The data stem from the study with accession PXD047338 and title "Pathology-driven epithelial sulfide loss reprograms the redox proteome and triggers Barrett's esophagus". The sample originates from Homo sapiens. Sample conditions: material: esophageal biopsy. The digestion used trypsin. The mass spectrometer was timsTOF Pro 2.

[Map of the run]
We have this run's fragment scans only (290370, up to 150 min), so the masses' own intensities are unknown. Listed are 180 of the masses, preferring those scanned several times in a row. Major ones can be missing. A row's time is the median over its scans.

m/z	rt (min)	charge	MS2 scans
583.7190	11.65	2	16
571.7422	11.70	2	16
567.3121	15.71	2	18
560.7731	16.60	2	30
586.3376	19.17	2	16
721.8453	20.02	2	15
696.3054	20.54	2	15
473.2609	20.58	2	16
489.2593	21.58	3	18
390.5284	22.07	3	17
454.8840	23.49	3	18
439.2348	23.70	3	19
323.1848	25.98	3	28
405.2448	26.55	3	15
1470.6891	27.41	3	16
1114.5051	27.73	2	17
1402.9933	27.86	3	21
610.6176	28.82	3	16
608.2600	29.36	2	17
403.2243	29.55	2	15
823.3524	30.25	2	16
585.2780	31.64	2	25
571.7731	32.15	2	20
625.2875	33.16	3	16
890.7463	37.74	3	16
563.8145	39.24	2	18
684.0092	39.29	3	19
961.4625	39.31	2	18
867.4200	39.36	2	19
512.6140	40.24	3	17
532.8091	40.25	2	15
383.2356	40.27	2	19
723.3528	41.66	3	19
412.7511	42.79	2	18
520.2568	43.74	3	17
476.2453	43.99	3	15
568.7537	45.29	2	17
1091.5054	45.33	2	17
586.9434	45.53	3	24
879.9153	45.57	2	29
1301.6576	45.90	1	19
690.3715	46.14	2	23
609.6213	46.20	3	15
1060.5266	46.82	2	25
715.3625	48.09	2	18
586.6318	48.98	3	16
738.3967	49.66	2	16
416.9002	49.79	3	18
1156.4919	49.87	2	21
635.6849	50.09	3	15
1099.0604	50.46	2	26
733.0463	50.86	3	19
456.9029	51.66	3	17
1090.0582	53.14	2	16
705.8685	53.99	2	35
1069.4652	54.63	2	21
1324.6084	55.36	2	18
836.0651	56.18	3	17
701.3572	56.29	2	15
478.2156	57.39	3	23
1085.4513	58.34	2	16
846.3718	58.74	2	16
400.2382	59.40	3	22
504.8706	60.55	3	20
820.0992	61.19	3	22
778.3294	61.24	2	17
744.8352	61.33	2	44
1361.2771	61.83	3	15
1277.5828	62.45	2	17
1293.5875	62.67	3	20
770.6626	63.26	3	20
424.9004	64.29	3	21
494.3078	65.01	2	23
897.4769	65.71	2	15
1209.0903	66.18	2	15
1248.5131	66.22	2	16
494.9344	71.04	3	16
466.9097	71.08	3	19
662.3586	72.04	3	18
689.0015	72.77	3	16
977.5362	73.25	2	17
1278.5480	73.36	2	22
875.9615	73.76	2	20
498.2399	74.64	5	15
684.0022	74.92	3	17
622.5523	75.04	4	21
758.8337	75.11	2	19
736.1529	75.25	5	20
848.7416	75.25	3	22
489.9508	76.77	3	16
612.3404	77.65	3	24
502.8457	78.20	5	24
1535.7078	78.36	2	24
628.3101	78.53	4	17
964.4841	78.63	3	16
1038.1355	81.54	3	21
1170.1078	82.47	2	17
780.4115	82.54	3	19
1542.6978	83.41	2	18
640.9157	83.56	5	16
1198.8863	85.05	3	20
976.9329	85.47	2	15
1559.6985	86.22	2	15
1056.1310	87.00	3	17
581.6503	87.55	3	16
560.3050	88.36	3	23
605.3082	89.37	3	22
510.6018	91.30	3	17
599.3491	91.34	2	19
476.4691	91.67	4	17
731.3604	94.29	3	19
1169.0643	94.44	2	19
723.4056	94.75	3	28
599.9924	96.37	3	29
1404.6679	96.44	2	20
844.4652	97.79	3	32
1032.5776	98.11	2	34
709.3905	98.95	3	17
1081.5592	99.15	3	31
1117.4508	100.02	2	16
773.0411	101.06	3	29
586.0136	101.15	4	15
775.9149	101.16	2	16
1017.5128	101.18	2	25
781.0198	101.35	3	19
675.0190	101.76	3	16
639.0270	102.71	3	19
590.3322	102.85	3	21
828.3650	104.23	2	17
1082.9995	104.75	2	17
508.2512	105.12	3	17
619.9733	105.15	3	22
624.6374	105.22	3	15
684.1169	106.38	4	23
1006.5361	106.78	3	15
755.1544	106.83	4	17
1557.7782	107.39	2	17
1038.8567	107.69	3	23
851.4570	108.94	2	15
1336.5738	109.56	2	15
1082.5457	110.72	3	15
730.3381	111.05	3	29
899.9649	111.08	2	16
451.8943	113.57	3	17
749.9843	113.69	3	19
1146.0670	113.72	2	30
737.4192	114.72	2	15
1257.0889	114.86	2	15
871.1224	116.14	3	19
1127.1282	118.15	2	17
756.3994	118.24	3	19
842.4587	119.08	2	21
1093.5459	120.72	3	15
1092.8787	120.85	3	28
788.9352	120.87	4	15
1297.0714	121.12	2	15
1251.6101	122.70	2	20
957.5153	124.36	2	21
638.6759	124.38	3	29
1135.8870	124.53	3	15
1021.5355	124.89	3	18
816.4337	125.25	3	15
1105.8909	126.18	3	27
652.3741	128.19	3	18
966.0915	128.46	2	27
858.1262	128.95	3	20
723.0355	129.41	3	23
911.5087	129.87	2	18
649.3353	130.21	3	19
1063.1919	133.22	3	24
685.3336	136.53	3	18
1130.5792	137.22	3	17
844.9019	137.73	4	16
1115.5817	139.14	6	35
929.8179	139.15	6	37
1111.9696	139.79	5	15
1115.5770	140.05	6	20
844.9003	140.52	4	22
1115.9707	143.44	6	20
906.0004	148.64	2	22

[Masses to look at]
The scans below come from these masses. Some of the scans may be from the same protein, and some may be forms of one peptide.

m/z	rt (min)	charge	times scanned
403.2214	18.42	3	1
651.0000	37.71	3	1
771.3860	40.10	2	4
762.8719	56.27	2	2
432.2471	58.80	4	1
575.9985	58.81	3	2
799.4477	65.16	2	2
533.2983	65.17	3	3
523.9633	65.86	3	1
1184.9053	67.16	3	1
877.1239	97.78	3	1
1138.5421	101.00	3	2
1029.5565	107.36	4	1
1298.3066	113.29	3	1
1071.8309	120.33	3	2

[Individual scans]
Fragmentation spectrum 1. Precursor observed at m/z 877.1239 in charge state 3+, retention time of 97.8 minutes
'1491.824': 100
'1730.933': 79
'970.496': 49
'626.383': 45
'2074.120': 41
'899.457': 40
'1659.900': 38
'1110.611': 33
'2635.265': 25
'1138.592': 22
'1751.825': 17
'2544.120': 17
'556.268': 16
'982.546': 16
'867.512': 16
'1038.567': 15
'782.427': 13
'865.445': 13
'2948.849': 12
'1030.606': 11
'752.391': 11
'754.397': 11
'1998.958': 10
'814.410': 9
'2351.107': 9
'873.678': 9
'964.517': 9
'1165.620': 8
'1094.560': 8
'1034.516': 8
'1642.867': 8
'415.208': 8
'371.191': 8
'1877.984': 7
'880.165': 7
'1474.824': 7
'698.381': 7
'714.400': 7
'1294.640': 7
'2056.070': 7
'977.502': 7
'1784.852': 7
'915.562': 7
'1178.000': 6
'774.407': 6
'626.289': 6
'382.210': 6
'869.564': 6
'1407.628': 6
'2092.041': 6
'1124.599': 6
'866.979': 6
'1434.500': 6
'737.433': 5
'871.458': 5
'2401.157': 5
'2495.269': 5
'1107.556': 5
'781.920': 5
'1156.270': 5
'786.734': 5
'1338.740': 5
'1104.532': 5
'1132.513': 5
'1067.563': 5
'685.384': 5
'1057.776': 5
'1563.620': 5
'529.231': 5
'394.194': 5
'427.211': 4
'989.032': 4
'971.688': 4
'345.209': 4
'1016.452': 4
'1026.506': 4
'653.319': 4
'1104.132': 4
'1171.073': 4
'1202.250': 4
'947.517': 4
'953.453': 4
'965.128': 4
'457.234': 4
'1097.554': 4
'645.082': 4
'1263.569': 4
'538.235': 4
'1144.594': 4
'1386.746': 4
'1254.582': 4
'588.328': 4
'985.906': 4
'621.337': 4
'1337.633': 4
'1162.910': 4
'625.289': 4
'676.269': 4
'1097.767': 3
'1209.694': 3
Proposed peptide: GQLEQPVFAPAPGQVQDIQPALPTK (probable, 90%)
Source protein: Involucrin (IVL, P07476)
Fragment matches:
y14: 1491.824
y17: 1730.933
b9: 970.496
y6: 626.383
y20: 2074.120
b8: 899.457
y16: 1659.900
y10: 1110.611
b11: 1138.592
b5: 556.268
y9: 982.546
y8: 867.512
b7: 752.391
y16-NH3: 1642.867
internal QLE: 371.191
y18: 1877.984
y20-H2O: 2056.070
prec-NH3+++: 871.458
y15++: 781.920
b10: 1067.563
y19++: 989.032
y3: 345.209
b6: 653.319
b9-NH3: 953.453
internal PGQVQD: 625.289
y11: 1209.694

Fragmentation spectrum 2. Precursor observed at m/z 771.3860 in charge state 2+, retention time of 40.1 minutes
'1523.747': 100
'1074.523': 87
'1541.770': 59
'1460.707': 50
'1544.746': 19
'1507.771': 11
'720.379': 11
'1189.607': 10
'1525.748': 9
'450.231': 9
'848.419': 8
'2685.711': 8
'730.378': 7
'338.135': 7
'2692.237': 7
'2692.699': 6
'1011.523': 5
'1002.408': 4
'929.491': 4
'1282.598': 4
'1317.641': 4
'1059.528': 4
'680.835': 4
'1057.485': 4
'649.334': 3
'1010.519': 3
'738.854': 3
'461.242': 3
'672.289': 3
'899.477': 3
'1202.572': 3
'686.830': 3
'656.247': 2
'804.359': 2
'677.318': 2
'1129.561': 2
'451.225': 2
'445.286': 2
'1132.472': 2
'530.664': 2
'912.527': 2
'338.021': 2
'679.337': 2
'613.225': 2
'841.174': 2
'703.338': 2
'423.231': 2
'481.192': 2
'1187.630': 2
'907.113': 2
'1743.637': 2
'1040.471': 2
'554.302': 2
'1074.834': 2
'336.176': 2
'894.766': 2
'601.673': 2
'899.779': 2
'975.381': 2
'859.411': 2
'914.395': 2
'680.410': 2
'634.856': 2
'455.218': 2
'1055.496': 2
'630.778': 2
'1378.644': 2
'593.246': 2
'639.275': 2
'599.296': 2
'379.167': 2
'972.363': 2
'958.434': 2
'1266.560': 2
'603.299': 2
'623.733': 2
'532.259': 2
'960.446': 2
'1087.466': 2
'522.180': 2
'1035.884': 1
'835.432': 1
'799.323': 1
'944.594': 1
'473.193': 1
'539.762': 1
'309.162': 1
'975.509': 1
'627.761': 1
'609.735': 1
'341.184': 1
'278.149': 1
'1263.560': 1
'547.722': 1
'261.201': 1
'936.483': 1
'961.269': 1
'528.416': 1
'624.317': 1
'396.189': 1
Proposed peptide: QPELPEQQM[+15.9949]GQLK (probable, 90%)
Source protein: Involucrin (IVL, P07476)
Fragment matches:
y9: 1074.523
prec: 1541.770
y6: 720.379
b4-H2O: 450.231
y7: 848.419
b3-NH3: 338.135
b11: 1282.598
y9-NH3: 1057.485
b6-NH3: 677.318
b4-NH3: 451.225
y4: 445.286
y6-NH3: 703.338
y10: 1187.630
b12-NH3: 1378.644
y8-NH3: 960.446

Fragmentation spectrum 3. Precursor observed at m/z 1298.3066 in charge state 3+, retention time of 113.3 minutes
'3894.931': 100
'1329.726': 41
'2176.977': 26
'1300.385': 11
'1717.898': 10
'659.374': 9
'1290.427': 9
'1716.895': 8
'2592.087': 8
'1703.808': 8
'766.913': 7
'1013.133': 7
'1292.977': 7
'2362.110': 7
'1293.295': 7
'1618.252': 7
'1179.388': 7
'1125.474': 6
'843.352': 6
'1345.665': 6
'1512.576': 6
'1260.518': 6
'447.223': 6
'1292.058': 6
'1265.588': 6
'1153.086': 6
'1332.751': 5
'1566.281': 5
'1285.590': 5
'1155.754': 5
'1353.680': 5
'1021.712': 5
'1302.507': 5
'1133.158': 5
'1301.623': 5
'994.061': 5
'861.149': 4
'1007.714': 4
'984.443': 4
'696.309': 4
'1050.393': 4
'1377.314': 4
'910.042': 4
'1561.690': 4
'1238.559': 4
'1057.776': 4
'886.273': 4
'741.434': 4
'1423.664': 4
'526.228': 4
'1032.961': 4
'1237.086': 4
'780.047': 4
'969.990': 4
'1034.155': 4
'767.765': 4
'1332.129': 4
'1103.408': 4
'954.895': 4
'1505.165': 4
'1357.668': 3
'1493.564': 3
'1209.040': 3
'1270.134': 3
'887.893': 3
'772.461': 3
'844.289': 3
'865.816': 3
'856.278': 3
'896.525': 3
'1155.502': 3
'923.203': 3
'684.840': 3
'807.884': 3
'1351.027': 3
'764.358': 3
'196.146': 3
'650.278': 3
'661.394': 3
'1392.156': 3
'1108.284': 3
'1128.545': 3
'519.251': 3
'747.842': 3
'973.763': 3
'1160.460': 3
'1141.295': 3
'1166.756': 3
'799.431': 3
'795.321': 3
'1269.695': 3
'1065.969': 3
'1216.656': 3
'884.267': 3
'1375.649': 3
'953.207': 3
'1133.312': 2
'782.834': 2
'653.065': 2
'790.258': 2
Proposed peptide: VMDM[+31.9898]LHSM[+15.9949]GPDTVVITSSDLPSPQGSNYLIVLGSQR (unlikely, 20%) or VM[+31.9898]DMLHSM[+15.9949]GPDTVVITSSDLPSPQGSNYLIVLGSQR (unlikely, 10%) or VM[+31.9898]DM[+15.9949]LHSMGPDTVVITSSDLPSPQGSNYLIVLGSQR (unlikely, 10%)
Source protein: Pyridoxal kinase (PDXK, O00764), if the peptide is right
Fragment matches (top candidate):
y6: 659.374
y4: 447.223
b24-NH3++: 1285.590
b9: 1050.393
b14: 1561.690
b19++: 1032.961
y7: 772.461

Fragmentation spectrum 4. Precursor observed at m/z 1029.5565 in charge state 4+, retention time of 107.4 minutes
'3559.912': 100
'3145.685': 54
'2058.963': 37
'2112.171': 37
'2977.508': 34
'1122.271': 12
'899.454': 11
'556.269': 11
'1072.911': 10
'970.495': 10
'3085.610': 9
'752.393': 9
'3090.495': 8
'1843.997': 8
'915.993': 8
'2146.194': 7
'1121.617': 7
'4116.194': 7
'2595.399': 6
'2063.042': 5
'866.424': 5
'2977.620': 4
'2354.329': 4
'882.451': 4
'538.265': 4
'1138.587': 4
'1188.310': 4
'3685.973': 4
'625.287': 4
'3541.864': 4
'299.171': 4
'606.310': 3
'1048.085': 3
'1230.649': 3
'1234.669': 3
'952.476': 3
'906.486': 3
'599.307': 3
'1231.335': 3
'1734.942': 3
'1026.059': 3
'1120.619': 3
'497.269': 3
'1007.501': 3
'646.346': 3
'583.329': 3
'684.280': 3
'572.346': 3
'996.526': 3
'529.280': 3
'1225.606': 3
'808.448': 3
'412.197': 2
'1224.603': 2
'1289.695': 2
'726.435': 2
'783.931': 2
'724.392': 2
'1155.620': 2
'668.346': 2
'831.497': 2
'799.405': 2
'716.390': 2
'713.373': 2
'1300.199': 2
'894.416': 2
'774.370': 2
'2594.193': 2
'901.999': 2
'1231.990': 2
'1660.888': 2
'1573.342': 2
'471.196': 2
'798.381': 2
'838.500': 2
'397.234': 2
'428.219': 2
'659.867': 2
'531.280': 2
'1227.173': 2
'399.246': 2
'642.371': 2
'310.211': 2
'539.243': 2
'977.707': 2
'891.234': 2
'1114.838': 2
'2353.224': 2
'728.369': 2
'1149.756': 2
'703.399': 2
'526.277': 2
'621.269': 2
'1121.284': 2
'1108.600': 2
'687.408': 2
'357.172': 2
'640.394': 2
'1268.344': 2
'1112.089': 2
Compared with scan 1, the neutral mass is about 1485.85 Da heavier. The peaks in common include scan 1's b5, b7, b8, b9 and b11. Shifted by that mass: scan 1's y14 to 2977.620 (y27 here), y16 to 3145.685 (y29 here), y20 to 3559.912 (y33 here).
Proposed peptide: GQLEQPVFAPAPGQVQDIQPALPTKGEVLLPVEHQQQK (probable, 90%)
Source protein: Involucrin (IVL, P07476)
Fragment matches:
y33: 3559.912
y29: 3145.685
y19: 2112.171
b8: 899.454
b5: 556.269
y30+++: 1072.911
b9: 970.495
b7: 752.393
y16++: 915.993
y27: 2977.620
b5-H2O: 538.265
b11: 1138.587
internal PGQVQD: 625.287
y33-H2O: 3541.864
b3: 299.171
y19-NH3++: 1048.085
y22++: 1234.669
b9-H2O: 952.476
y20++: 1120.619
y14-NH3++: 808.448
y23-H2O++: 1289.695
y12++: 724.392
y5: 668.346
y29++: 1573.342
b4: 428.219
y11++: 659.867
y4: 531.280
internal LPV: 310.211
b5-NH3: 539.243
internal QDI: 357.172
y20-NH3++: 1112.089

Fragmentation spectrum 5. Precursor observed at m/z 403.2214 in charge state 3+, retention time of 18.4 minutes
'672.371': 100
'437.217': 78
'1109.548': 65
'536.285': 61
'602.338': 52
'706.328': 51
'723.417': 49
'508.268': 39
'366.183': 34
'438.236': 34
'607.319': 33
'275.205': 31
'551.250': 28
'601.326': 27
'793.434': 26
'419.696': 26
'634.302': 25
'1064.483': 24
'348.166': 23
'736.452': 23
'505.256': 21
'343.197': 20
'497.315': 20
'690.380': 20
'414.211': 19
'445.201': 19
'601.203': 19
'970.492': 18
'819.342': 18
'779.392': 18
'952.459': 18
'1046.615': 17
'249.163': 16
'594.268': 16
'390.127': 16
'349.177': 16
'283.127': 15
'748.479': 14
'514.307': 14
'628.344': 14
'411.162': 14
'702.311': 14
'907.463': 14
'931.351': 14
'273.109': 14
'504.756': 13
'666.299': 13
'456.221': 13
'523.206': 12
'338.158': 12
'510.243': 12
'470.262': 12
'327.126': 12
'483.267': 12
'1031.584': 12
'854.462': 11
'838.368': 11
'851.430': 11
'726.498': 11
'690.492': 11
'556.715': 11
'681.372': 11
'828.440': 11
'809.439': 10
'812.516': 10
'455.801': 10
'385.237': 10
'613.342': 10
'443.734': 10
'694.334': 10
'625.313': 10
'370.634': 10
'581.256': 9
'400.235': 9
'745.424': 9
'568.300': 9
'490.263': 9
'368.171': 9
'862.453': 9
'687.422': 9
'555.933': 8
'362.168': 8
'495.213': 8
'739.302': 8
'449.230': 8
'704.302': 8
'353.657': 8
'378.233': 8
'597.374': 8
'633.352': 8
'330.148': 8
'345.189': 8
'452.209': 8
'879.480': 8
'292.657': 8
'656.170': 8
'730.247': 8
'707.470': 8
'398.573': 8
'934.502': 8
Proposed peptide: HVEAVAYYKK (confident, 98%)
Source protein: Small glutamine-rich tetratricopeptide repeat-containing protein alpha (SGTA, O43765)
Fragment matches:
y5: 672.371
b4: 437.217
b5: 536.285
b3: 366.183
b6: 607.319
y2: 275.205
y4: 601.326
b3-H2O: 348.166
y4-NH3++: 292.657

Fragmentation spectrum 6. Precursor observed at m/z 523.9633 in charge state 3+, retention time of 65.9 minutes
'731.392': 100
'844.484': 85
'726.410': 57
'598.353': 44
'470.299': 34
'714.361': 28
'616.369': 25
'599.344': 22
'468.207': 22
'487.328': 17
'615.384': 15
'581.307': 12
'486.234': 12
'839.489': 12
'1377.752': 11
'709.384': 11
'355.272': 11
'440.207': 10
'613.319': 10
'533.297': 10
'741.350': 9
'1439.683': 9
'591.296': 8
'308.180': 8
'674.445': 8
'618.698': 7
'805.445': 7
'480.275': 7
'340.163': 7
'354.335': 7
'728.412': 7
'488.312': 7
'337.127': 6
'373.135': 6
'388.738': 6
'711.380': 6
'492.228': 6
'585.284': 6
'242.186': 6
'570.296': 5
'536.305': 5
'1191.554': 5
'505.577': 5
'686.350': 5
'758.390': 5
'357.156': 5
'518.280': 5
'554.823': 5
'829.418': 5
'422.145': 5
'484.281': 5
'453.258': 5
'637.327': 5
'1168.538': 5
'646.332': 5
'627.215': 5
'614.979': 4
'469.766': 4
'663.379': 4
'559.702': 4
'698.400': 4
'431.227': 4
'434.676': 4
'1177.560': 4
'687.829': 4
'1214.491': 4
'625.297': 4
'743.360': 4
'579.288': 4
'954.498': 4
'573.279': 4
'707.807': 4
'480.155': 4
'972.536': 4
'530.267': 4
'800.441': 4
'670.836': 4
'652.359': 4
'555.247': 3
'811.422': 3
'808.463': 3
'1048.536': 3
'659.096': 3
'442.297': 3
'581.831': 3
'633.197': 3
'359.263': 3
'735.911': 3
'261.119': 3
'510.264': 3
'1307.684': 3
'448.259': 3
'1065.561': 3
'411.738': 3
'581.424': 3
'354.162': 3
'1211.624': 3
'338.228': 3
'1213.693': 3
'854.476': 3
Proposed peptide: KLLDQQLDQELVK (confident, 99%)
Source protein: Involucrin (IVL, P07476)
Fragment matches:
y6: 731.392
y7: 844.484
b6: 726.410
b5: 598.353
b4: 470.299
y6-NH3: 714.361
y5: 616.369
y5-NH3: 599.344
b7: 839.489
b6-NH3: 709.384
b3: 355.272
y4: 488.312
internal DQE: 373.135
b2: 242.186
y8: 972.536
y3: 359.263
b11-NH3: 1307.684
b9-NH3: 1065.561
b7-NH3++: 411.738
b10: 1211.624

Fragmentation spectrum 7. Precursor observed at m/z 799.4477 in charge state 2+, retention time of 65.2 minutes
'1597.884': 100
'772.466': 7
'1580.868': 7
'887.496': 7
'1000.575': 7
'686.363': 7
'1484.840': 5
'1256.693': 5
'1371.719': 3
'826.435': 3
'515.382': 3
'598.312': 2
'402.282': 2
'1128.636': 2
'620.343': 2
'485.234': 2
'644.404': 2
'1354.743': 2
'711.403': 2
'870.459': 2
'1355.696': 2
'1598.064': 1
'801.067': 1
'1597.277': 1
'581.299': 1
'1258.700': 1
Proposed peptide: LLDQQLDQELVKR (confident, 99%)
Source protein: Involucrin (IVL, P07476)
Fragment matches:
prec: 1597.884
y6: 772.466
y7: 887.496
y8: 1000.575
y11++: 686.363
y10: 1256.693
y11: 1371.719
b7: 826.435
b5: 598.312
y3: 402.282
y9: 1128.636
y10-NH3++: 620.343
internal LDQQ: 485.234
y5: 644.404
b6: 711.403
y7-NH3: 870.459

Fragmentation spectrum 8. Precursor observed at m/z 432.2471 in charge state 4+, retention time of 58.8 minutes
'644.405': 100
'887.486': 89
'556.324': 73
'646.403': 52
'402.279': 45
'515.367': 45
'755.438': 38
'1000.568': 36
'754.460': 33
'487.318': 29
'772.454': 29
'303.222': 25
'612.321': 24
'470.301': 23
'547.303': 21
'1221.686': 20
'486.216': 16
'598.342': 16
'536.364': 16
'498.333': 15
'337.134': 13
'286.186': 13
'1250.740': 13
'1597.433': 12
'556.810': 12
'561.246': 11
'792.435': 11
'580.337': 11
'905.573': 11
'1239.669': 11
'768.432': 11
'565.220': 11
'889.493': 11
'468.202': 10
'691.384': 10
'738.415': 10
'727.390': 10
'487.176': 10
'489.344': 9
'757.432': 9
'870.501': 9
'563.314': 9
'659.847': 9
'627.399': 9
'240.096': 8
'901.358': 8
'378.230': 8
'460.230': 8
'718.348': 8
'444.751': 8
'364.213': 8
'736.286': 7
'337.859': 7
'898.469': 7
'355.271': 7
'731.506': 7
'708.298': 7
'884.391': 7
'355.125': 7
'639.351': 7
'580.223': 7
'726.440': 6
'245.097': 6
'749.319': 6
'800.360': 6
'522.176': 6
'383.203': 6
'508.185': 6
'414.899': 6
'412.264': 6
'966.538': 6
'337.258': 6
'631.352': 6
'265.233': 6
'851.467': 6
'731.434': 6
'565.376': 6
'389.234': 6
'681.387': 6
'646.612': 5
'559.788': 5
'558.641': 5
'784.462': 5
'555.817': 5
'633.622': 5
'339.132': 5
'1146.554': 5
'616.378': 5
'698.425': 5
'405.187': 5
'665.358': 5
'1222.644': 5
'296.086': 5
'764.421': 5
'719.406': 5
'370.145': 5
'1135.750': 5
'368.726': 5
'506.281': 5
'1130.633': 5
Compared with scan 7, the neutral mass is about 128.08 Da heavier. Shared peaks include scan 7's y3, y5, y6, y7 and y8.
Proposed peptide: KLLDQQLDQELVKR (confident, 99%)
Source protein: Involucrin (IVL, P07476)
Fragment matches:
y5: 644.405
y7: 887.486
y3: 402.279
y4: 515.367
y6-NH3: 755.438
y8: 1000.568
y6-H2O: 754.460
y6: 772.454
b4: 470.301
internal LDQE: 486.216
b5: 598.342
y4-NH3: 498.333
y2-NH3: 286.186
b5-H2O: 580.337
y10-NH3: 1239.669
y6-NH3++: 378.230
b3: 355.271
b3-H2O: 337.258
y9-H2O++: 555.817

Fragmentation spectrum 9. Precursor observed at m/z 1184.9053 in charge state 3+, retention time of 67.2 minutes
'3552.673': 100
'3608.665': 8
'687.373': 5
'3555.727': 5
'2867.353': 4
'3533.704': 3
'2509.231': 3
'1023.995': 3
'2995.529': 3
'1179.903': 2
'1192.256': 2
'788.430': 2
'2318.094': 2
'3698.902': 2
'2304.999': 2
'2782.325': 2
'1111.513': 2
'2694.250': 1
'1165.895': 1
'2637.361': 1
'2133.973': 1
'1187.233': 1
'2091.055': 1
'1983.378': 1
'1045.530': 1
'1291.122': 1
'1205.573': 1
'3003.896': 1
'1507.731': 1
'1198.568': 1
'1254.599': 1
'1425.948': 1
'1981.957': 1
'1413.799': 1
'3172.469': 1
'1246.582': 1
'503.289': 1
Proposed peptide: unidentified

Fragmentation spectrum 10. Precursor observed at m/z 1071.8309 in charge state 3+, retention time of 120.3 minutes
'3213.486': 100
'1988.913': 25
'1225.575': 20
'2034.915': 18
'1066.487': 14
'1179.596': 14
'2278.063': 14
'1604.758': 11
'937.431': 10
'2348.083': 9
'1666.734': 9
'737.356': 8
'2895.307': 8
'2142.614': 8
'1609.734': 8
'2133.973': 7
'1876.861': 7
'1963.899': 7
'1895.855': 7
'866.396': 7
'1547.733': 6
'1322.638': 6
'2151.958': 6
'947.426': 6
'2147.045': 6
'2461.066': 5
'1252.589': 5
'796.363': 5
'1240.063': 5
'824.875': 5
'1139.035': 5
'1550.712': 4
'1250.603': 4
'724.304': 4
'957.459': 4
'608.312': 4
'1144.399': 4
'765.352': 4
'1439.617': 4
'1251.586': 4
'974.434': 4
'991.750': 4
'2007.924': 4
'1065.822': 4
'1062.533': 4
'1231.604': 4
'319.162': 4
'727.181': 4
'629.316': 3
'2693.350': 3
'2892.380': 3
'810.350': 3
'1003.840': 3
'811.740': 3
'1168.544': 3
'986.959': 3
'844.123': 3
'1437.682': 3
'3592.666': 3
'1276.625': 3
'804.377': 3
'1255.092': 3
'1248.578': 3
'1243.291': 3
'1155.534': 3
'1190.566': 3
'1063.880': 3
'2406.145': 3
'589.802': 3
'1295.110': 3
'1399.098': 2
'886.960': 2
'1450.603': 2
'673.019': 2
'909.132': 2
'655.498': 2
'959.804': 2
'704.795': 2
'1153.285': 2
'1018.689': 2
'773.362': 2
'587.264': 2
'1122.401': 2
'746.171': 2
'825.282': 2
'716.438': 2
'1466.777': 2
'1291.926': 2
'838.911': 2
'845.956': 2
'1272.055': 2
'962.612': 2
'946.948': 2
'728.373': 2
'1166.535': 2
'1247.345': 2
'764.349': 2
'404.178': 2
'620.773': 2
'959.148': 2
Proposed peptide: KSDLFQDDLYPDTAGPEAALEAEEW[+3.9949]VSGR (probable, 85%)
Source protein: Coronin-1B (CORO1B, Q9BR76)
Fragment matches:
prec: 3213.486
y19: 1988.913
b10: 1225.575
b19: 2034.915
y9: 1066.487
y15: 1604.758
y8: 937.431
b22: 2348.083
b15: 1666.734
y6: 737.356
b26: 2895.307
b14: 1609.734
y20-H2O: 2133.973
b18: 1963.899
y7: 866.396
y14: 1547.733
b11: 1322.638
y20: 2151.958
b14-H2O++: 796.363
b15-H2O++: 824.875
b21++: 1139.035
y11: 1250.603
y5: 608.312
y14-H2O++: 765.352
prec-H2O+++: 1065.822
y22++: 1190.566
b17++: 946.948

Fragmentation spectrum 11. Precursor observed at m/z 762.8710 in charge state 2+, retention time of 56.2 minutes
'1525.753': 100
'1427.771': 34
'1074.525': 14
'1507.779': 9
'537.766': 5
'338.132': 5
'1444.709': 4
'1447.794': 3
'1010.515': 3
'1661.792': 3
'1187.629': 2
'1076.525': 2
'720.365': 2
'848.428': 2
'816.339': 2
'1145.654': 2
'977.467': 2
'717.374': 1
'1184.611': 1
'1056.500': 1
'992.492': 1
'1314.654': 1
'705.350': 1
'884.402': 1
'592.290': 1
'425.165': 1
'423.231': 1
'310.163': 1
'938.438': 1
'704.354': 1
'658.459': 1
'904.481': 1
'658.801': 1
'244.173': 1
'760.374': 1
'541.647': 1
Relative to scan 2, this peptide measures about 17.03 Da lighter. Shared peaks include scan 2's y6, y7, y9 and y10.
Proposed peptide: [-17.0265]-QPELPEQQM[+15.9949]GQLK (probable, 90%)
Source protein: Involucrin (IVL, P07476)
Fragment matches:
y9: 1074.525
y9++: 537.766
b3: 338.132
y10: 1187.629
y6: 720.365
y7: 848.428
y8: 977.467
y9-H2O: 1056.500

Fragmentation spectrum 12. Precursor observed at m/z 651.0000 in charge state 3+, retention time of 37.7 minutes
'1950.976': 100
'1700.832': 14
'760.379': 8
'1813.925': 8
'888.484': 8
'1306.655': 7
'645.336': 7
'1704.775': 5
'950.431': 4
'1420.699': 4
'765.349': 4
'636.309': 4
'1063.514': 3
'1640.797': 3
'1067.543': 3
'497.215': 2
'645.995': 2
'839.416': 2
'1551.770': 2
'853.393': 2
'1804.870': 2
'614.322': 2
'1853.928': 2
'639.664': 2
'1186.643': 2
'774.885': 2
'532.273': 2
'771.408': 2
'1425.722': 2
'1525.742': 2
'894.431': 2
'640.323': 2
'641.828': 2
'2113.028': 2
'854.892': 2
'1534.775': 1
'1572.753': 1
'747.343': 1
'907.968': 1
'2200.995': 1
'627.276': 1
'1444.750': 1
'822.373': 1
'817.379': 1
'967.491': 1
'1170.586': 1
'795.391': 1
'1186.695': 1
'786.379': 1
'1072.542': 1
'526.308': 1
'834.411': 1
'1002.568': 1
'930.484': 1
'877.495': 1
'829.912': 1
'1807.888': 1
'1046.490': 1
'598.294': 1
Proposed peptide: HLEQQEGQLKDLEQQK (confident, 99%)
Source protein: Involucrin (IVL, P07476)
Fragment matches:
prec: 1950.976
y14: 1700.832
y6: 760.379
y15: 1813.925
y7: 888.484
b11: 1306.655
b8: 950.431
b6: 765.349
b5: 636.309
b9: 1063.514
b15: 1804.870
y10: 1186.643
b13++: 774.885
y4: 532.273
y12-H2O: 1425.722
b15-NH3++: 894.431
b6-H2O: 747.343
b7: 822.373
b14-H2O++: 829.912
b9-NH3: 1046.490

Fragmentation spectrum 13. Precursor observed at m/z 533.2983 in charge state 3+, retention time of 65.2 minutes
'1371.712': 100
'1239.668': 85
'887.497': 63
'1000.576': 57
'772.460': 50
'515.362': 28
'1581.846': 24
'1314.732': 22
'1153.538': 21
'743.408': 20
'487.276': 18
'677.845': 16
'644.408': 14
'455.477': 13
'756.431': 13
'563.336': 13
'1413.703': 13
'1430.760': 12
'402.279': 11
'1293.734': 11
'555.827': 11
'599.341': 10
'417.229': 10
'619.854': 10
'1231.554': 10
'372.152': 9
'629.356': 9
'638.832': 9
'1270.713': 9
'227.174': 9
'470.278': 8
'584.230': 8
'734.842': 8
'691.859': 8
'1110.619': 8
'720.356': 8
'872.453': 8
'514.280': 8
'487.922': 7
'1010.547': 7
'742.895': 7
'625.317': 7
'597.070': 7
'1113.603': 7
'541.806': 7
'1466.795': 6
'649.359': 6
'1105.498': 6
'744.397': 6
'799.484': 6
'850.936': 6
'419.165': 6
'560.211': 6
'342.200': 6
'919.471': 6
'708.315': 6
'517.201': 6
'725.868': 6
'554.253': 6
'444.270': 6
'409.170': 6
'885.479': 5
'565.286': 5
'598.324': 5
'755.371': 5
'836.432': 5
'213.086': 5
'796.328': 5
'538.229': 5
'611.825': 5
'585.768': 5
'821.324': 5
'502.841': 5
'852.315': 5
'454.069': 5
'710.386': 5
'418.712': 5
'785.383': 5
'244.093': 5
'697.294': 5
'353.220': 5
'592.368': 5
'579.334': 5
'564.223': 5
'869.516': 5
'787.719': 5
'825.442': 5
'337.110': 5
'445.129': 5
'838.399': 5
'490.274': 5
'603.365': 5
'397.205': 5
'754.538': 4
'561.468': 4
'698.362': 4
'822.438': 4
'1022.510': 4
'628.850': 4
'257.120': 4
Same neutral mass as scan 7, in a different charge state and at about the same time. Shared peaks include scan 7's b5, y3, y5, y6, y7, y8 and y11.
Proposed peptide: LLDQQLDQELVKR (confident, 99%)
Source protein: Involucrin (IVL, P07476)
Fragment matches:
y11: 1371.712
y10-NH3: 1239.668
y7: 887.497
y8: 1000.576
y6: 772.460
y4: 515.362
y11-NH3++: 677.845
y5: 644.408
y3: 402.279
y10-H2O++: 619.854
internal DQQ: 372.152
b2: 227.174
y9-H2O: 1110.619
y12++: 742.895
y12-H2O: 1466.795
b3: 342.200
b5: 598.324
internal DQ: 244.093
y10++: 628.850

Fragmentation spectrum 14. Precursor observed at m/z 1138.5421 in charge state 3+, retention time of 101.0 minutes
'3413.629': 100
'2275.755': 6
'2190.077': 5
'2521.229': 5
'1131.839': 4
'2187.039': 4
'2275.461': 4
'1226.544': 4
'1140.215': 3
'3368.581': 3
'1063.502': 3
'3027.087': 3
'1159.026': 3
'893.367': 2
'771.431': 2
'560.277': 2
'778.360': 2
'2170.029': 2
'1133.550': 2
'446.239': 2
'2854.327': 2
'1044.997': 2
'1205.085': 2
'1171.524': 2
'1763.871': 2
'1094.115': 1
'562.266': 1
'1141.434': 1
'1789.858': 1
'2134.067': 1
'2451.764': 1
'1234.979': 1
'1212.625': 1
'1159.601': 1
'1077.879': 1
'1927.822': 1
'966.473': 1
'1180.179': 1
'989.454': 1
Proposed peptide: LQEESDLELAKETFGVNNAVYGIDAM[+15.9949]NPSSR (probable, 90%)
Source protein: Eukaryotic translation initiation factor 3 subunit J (EIF3J, O75822)
Fragment matches:
b23: 2521.229
y11: 1226.544
y10: 1063.502
y8: 893.367
y5: 560.277
y7: 778.360
b20-H2O: 2170.029
y4: 446.239
b26: 2854.327
b19++: 1044.997
b16: 1789.858
y9-NH3: 989.454

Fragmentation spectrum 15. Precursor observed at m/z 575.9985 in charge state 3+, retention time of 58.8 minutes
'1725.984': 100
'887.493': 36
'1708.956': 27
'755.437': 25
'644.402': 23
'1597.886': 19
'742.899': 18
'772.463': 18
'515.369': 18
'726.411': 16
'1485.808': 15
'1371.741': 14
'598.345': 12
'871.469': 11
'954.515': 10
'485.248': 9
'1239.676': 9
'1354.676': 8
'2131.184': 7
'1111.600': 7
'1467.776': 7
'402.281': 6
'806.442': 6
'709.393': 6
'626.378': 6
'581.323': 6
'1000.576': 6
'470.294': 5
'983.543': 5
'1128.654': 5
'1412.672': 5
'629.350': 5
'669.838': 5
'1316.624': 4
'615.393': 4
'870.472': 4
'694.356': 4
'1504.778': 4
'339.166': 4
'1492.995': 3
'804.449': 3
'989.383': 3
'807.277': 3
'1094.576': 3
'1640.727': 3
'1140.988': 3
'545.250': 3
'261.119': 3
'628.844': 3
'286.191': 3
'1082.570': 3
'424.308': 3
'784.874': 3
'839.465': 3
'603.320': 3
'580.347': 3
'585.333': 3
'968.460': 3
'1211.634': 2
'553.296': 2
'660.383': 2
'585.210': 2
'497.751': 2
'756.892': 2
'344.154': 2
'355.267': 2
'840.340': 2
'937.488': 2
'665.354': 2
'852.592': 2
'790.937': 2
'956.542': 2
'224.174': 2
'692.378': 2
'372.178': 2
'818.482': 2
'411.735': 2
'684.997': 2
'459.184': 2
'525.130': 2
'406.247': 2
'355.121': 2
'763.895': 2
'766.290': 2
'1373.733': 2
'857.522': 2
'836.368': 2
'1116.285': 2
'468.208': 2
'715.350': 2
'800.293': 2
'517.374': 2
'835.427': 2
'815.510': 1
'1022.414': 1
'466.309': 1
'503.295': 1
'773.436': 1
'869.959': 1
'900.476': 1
The same neutral mass as scan 8, at another charge and at about the same time. The peaks in common include scan 8's b4, b5, y3, y4, y5, y6, y7 and y8.
Proposed peptide: KLLDQQLDQELVKR (confident, 99%)
Source protein: Involucrin (IVL, P07476)
Fragment matches:
prec: 1725.984
y7: 887.493
y6-NH3: 755.437
y5: 644.402
y13: 1597.886
y12++: 742.899
y6: 772.463
y4: 515.369
b6: 726.411
y11: 1371.741
b5: 598.345
b8: 954.515
y10-NH3: 1239.676
y11-NH3: 1354.676
y9-NH3: 1111.600
y12-NH3: 1467.776
y3: 402.281
b6-NH3: 709.393
b5-NH3: 581.323
y8: 1000.576
b4: 470.294
y8-NH3: 983.543
y9: 1128.654
y7-NH3: 870.472
y10++: 628.844
y2-NH3: 286.191
b9: 1082.570
b5-H2O: 580.347
b10: 1211.634
b3: 355.267
b8-NH3: 937.488
y13-NH3++: 790.937
b2-H2O: 224.174
b7-NH3++: 411.735

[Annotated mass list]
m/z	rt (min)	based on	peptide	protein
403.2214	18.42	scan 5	HVEAVAYYKK	SGTA
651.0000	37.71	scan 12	HLEQQEGQLKDLEQQK	IVL
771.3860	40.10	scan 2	QPELPEQQM[+15.9949]GQLK	IVL
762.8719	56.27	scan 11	[-17.0265]-QPELPEQQM[+15.9949]GQLK	IVL
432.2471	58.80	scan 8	KLLDQQLDQELVKR	IVL
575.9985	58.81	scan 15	KLLDQQLDQELVKR	IVL
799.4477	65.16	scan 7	LLDQQLDQELVKR	IVL
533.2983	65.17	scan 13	LLDQQLDQELVKR	IVL
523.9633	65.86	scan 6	KLLDQQLDQELVK	IVL
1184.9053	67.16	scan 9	not assigned	-
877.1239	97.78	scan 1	GQLEQPVFAPAPGQVQDIQPALPTK	IVL
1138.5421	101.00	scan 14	LQEESDLELAKETFGVNNAVYGIDAM[+15.9949]NPSSR	EIF3J
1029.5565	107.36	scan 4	GQLEQPVFAPAPGQVQDIQPALPTKGEVLLPVEHQQQK	IVL
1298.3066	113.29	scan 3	VMDM[+31.9898]LHSM[+15.9949]GPDTVVITSSDLPSPQGSNYLIVLGSQR (only a guess)	PDXK, if the peptide is right
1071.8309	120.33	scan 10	KSDLFQDDLYPDTAGPEAALEAEEW[+3.9949]VSGR	CORO1B

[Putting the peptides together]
- Scans 1, 2, 4, 6, 7, 8, 11, 12, 13 and 15: 7 peptides of Involucrin (IVL, P07476). These scans cover residues 128-141, 302-314 and 522-575 of its 585 residues.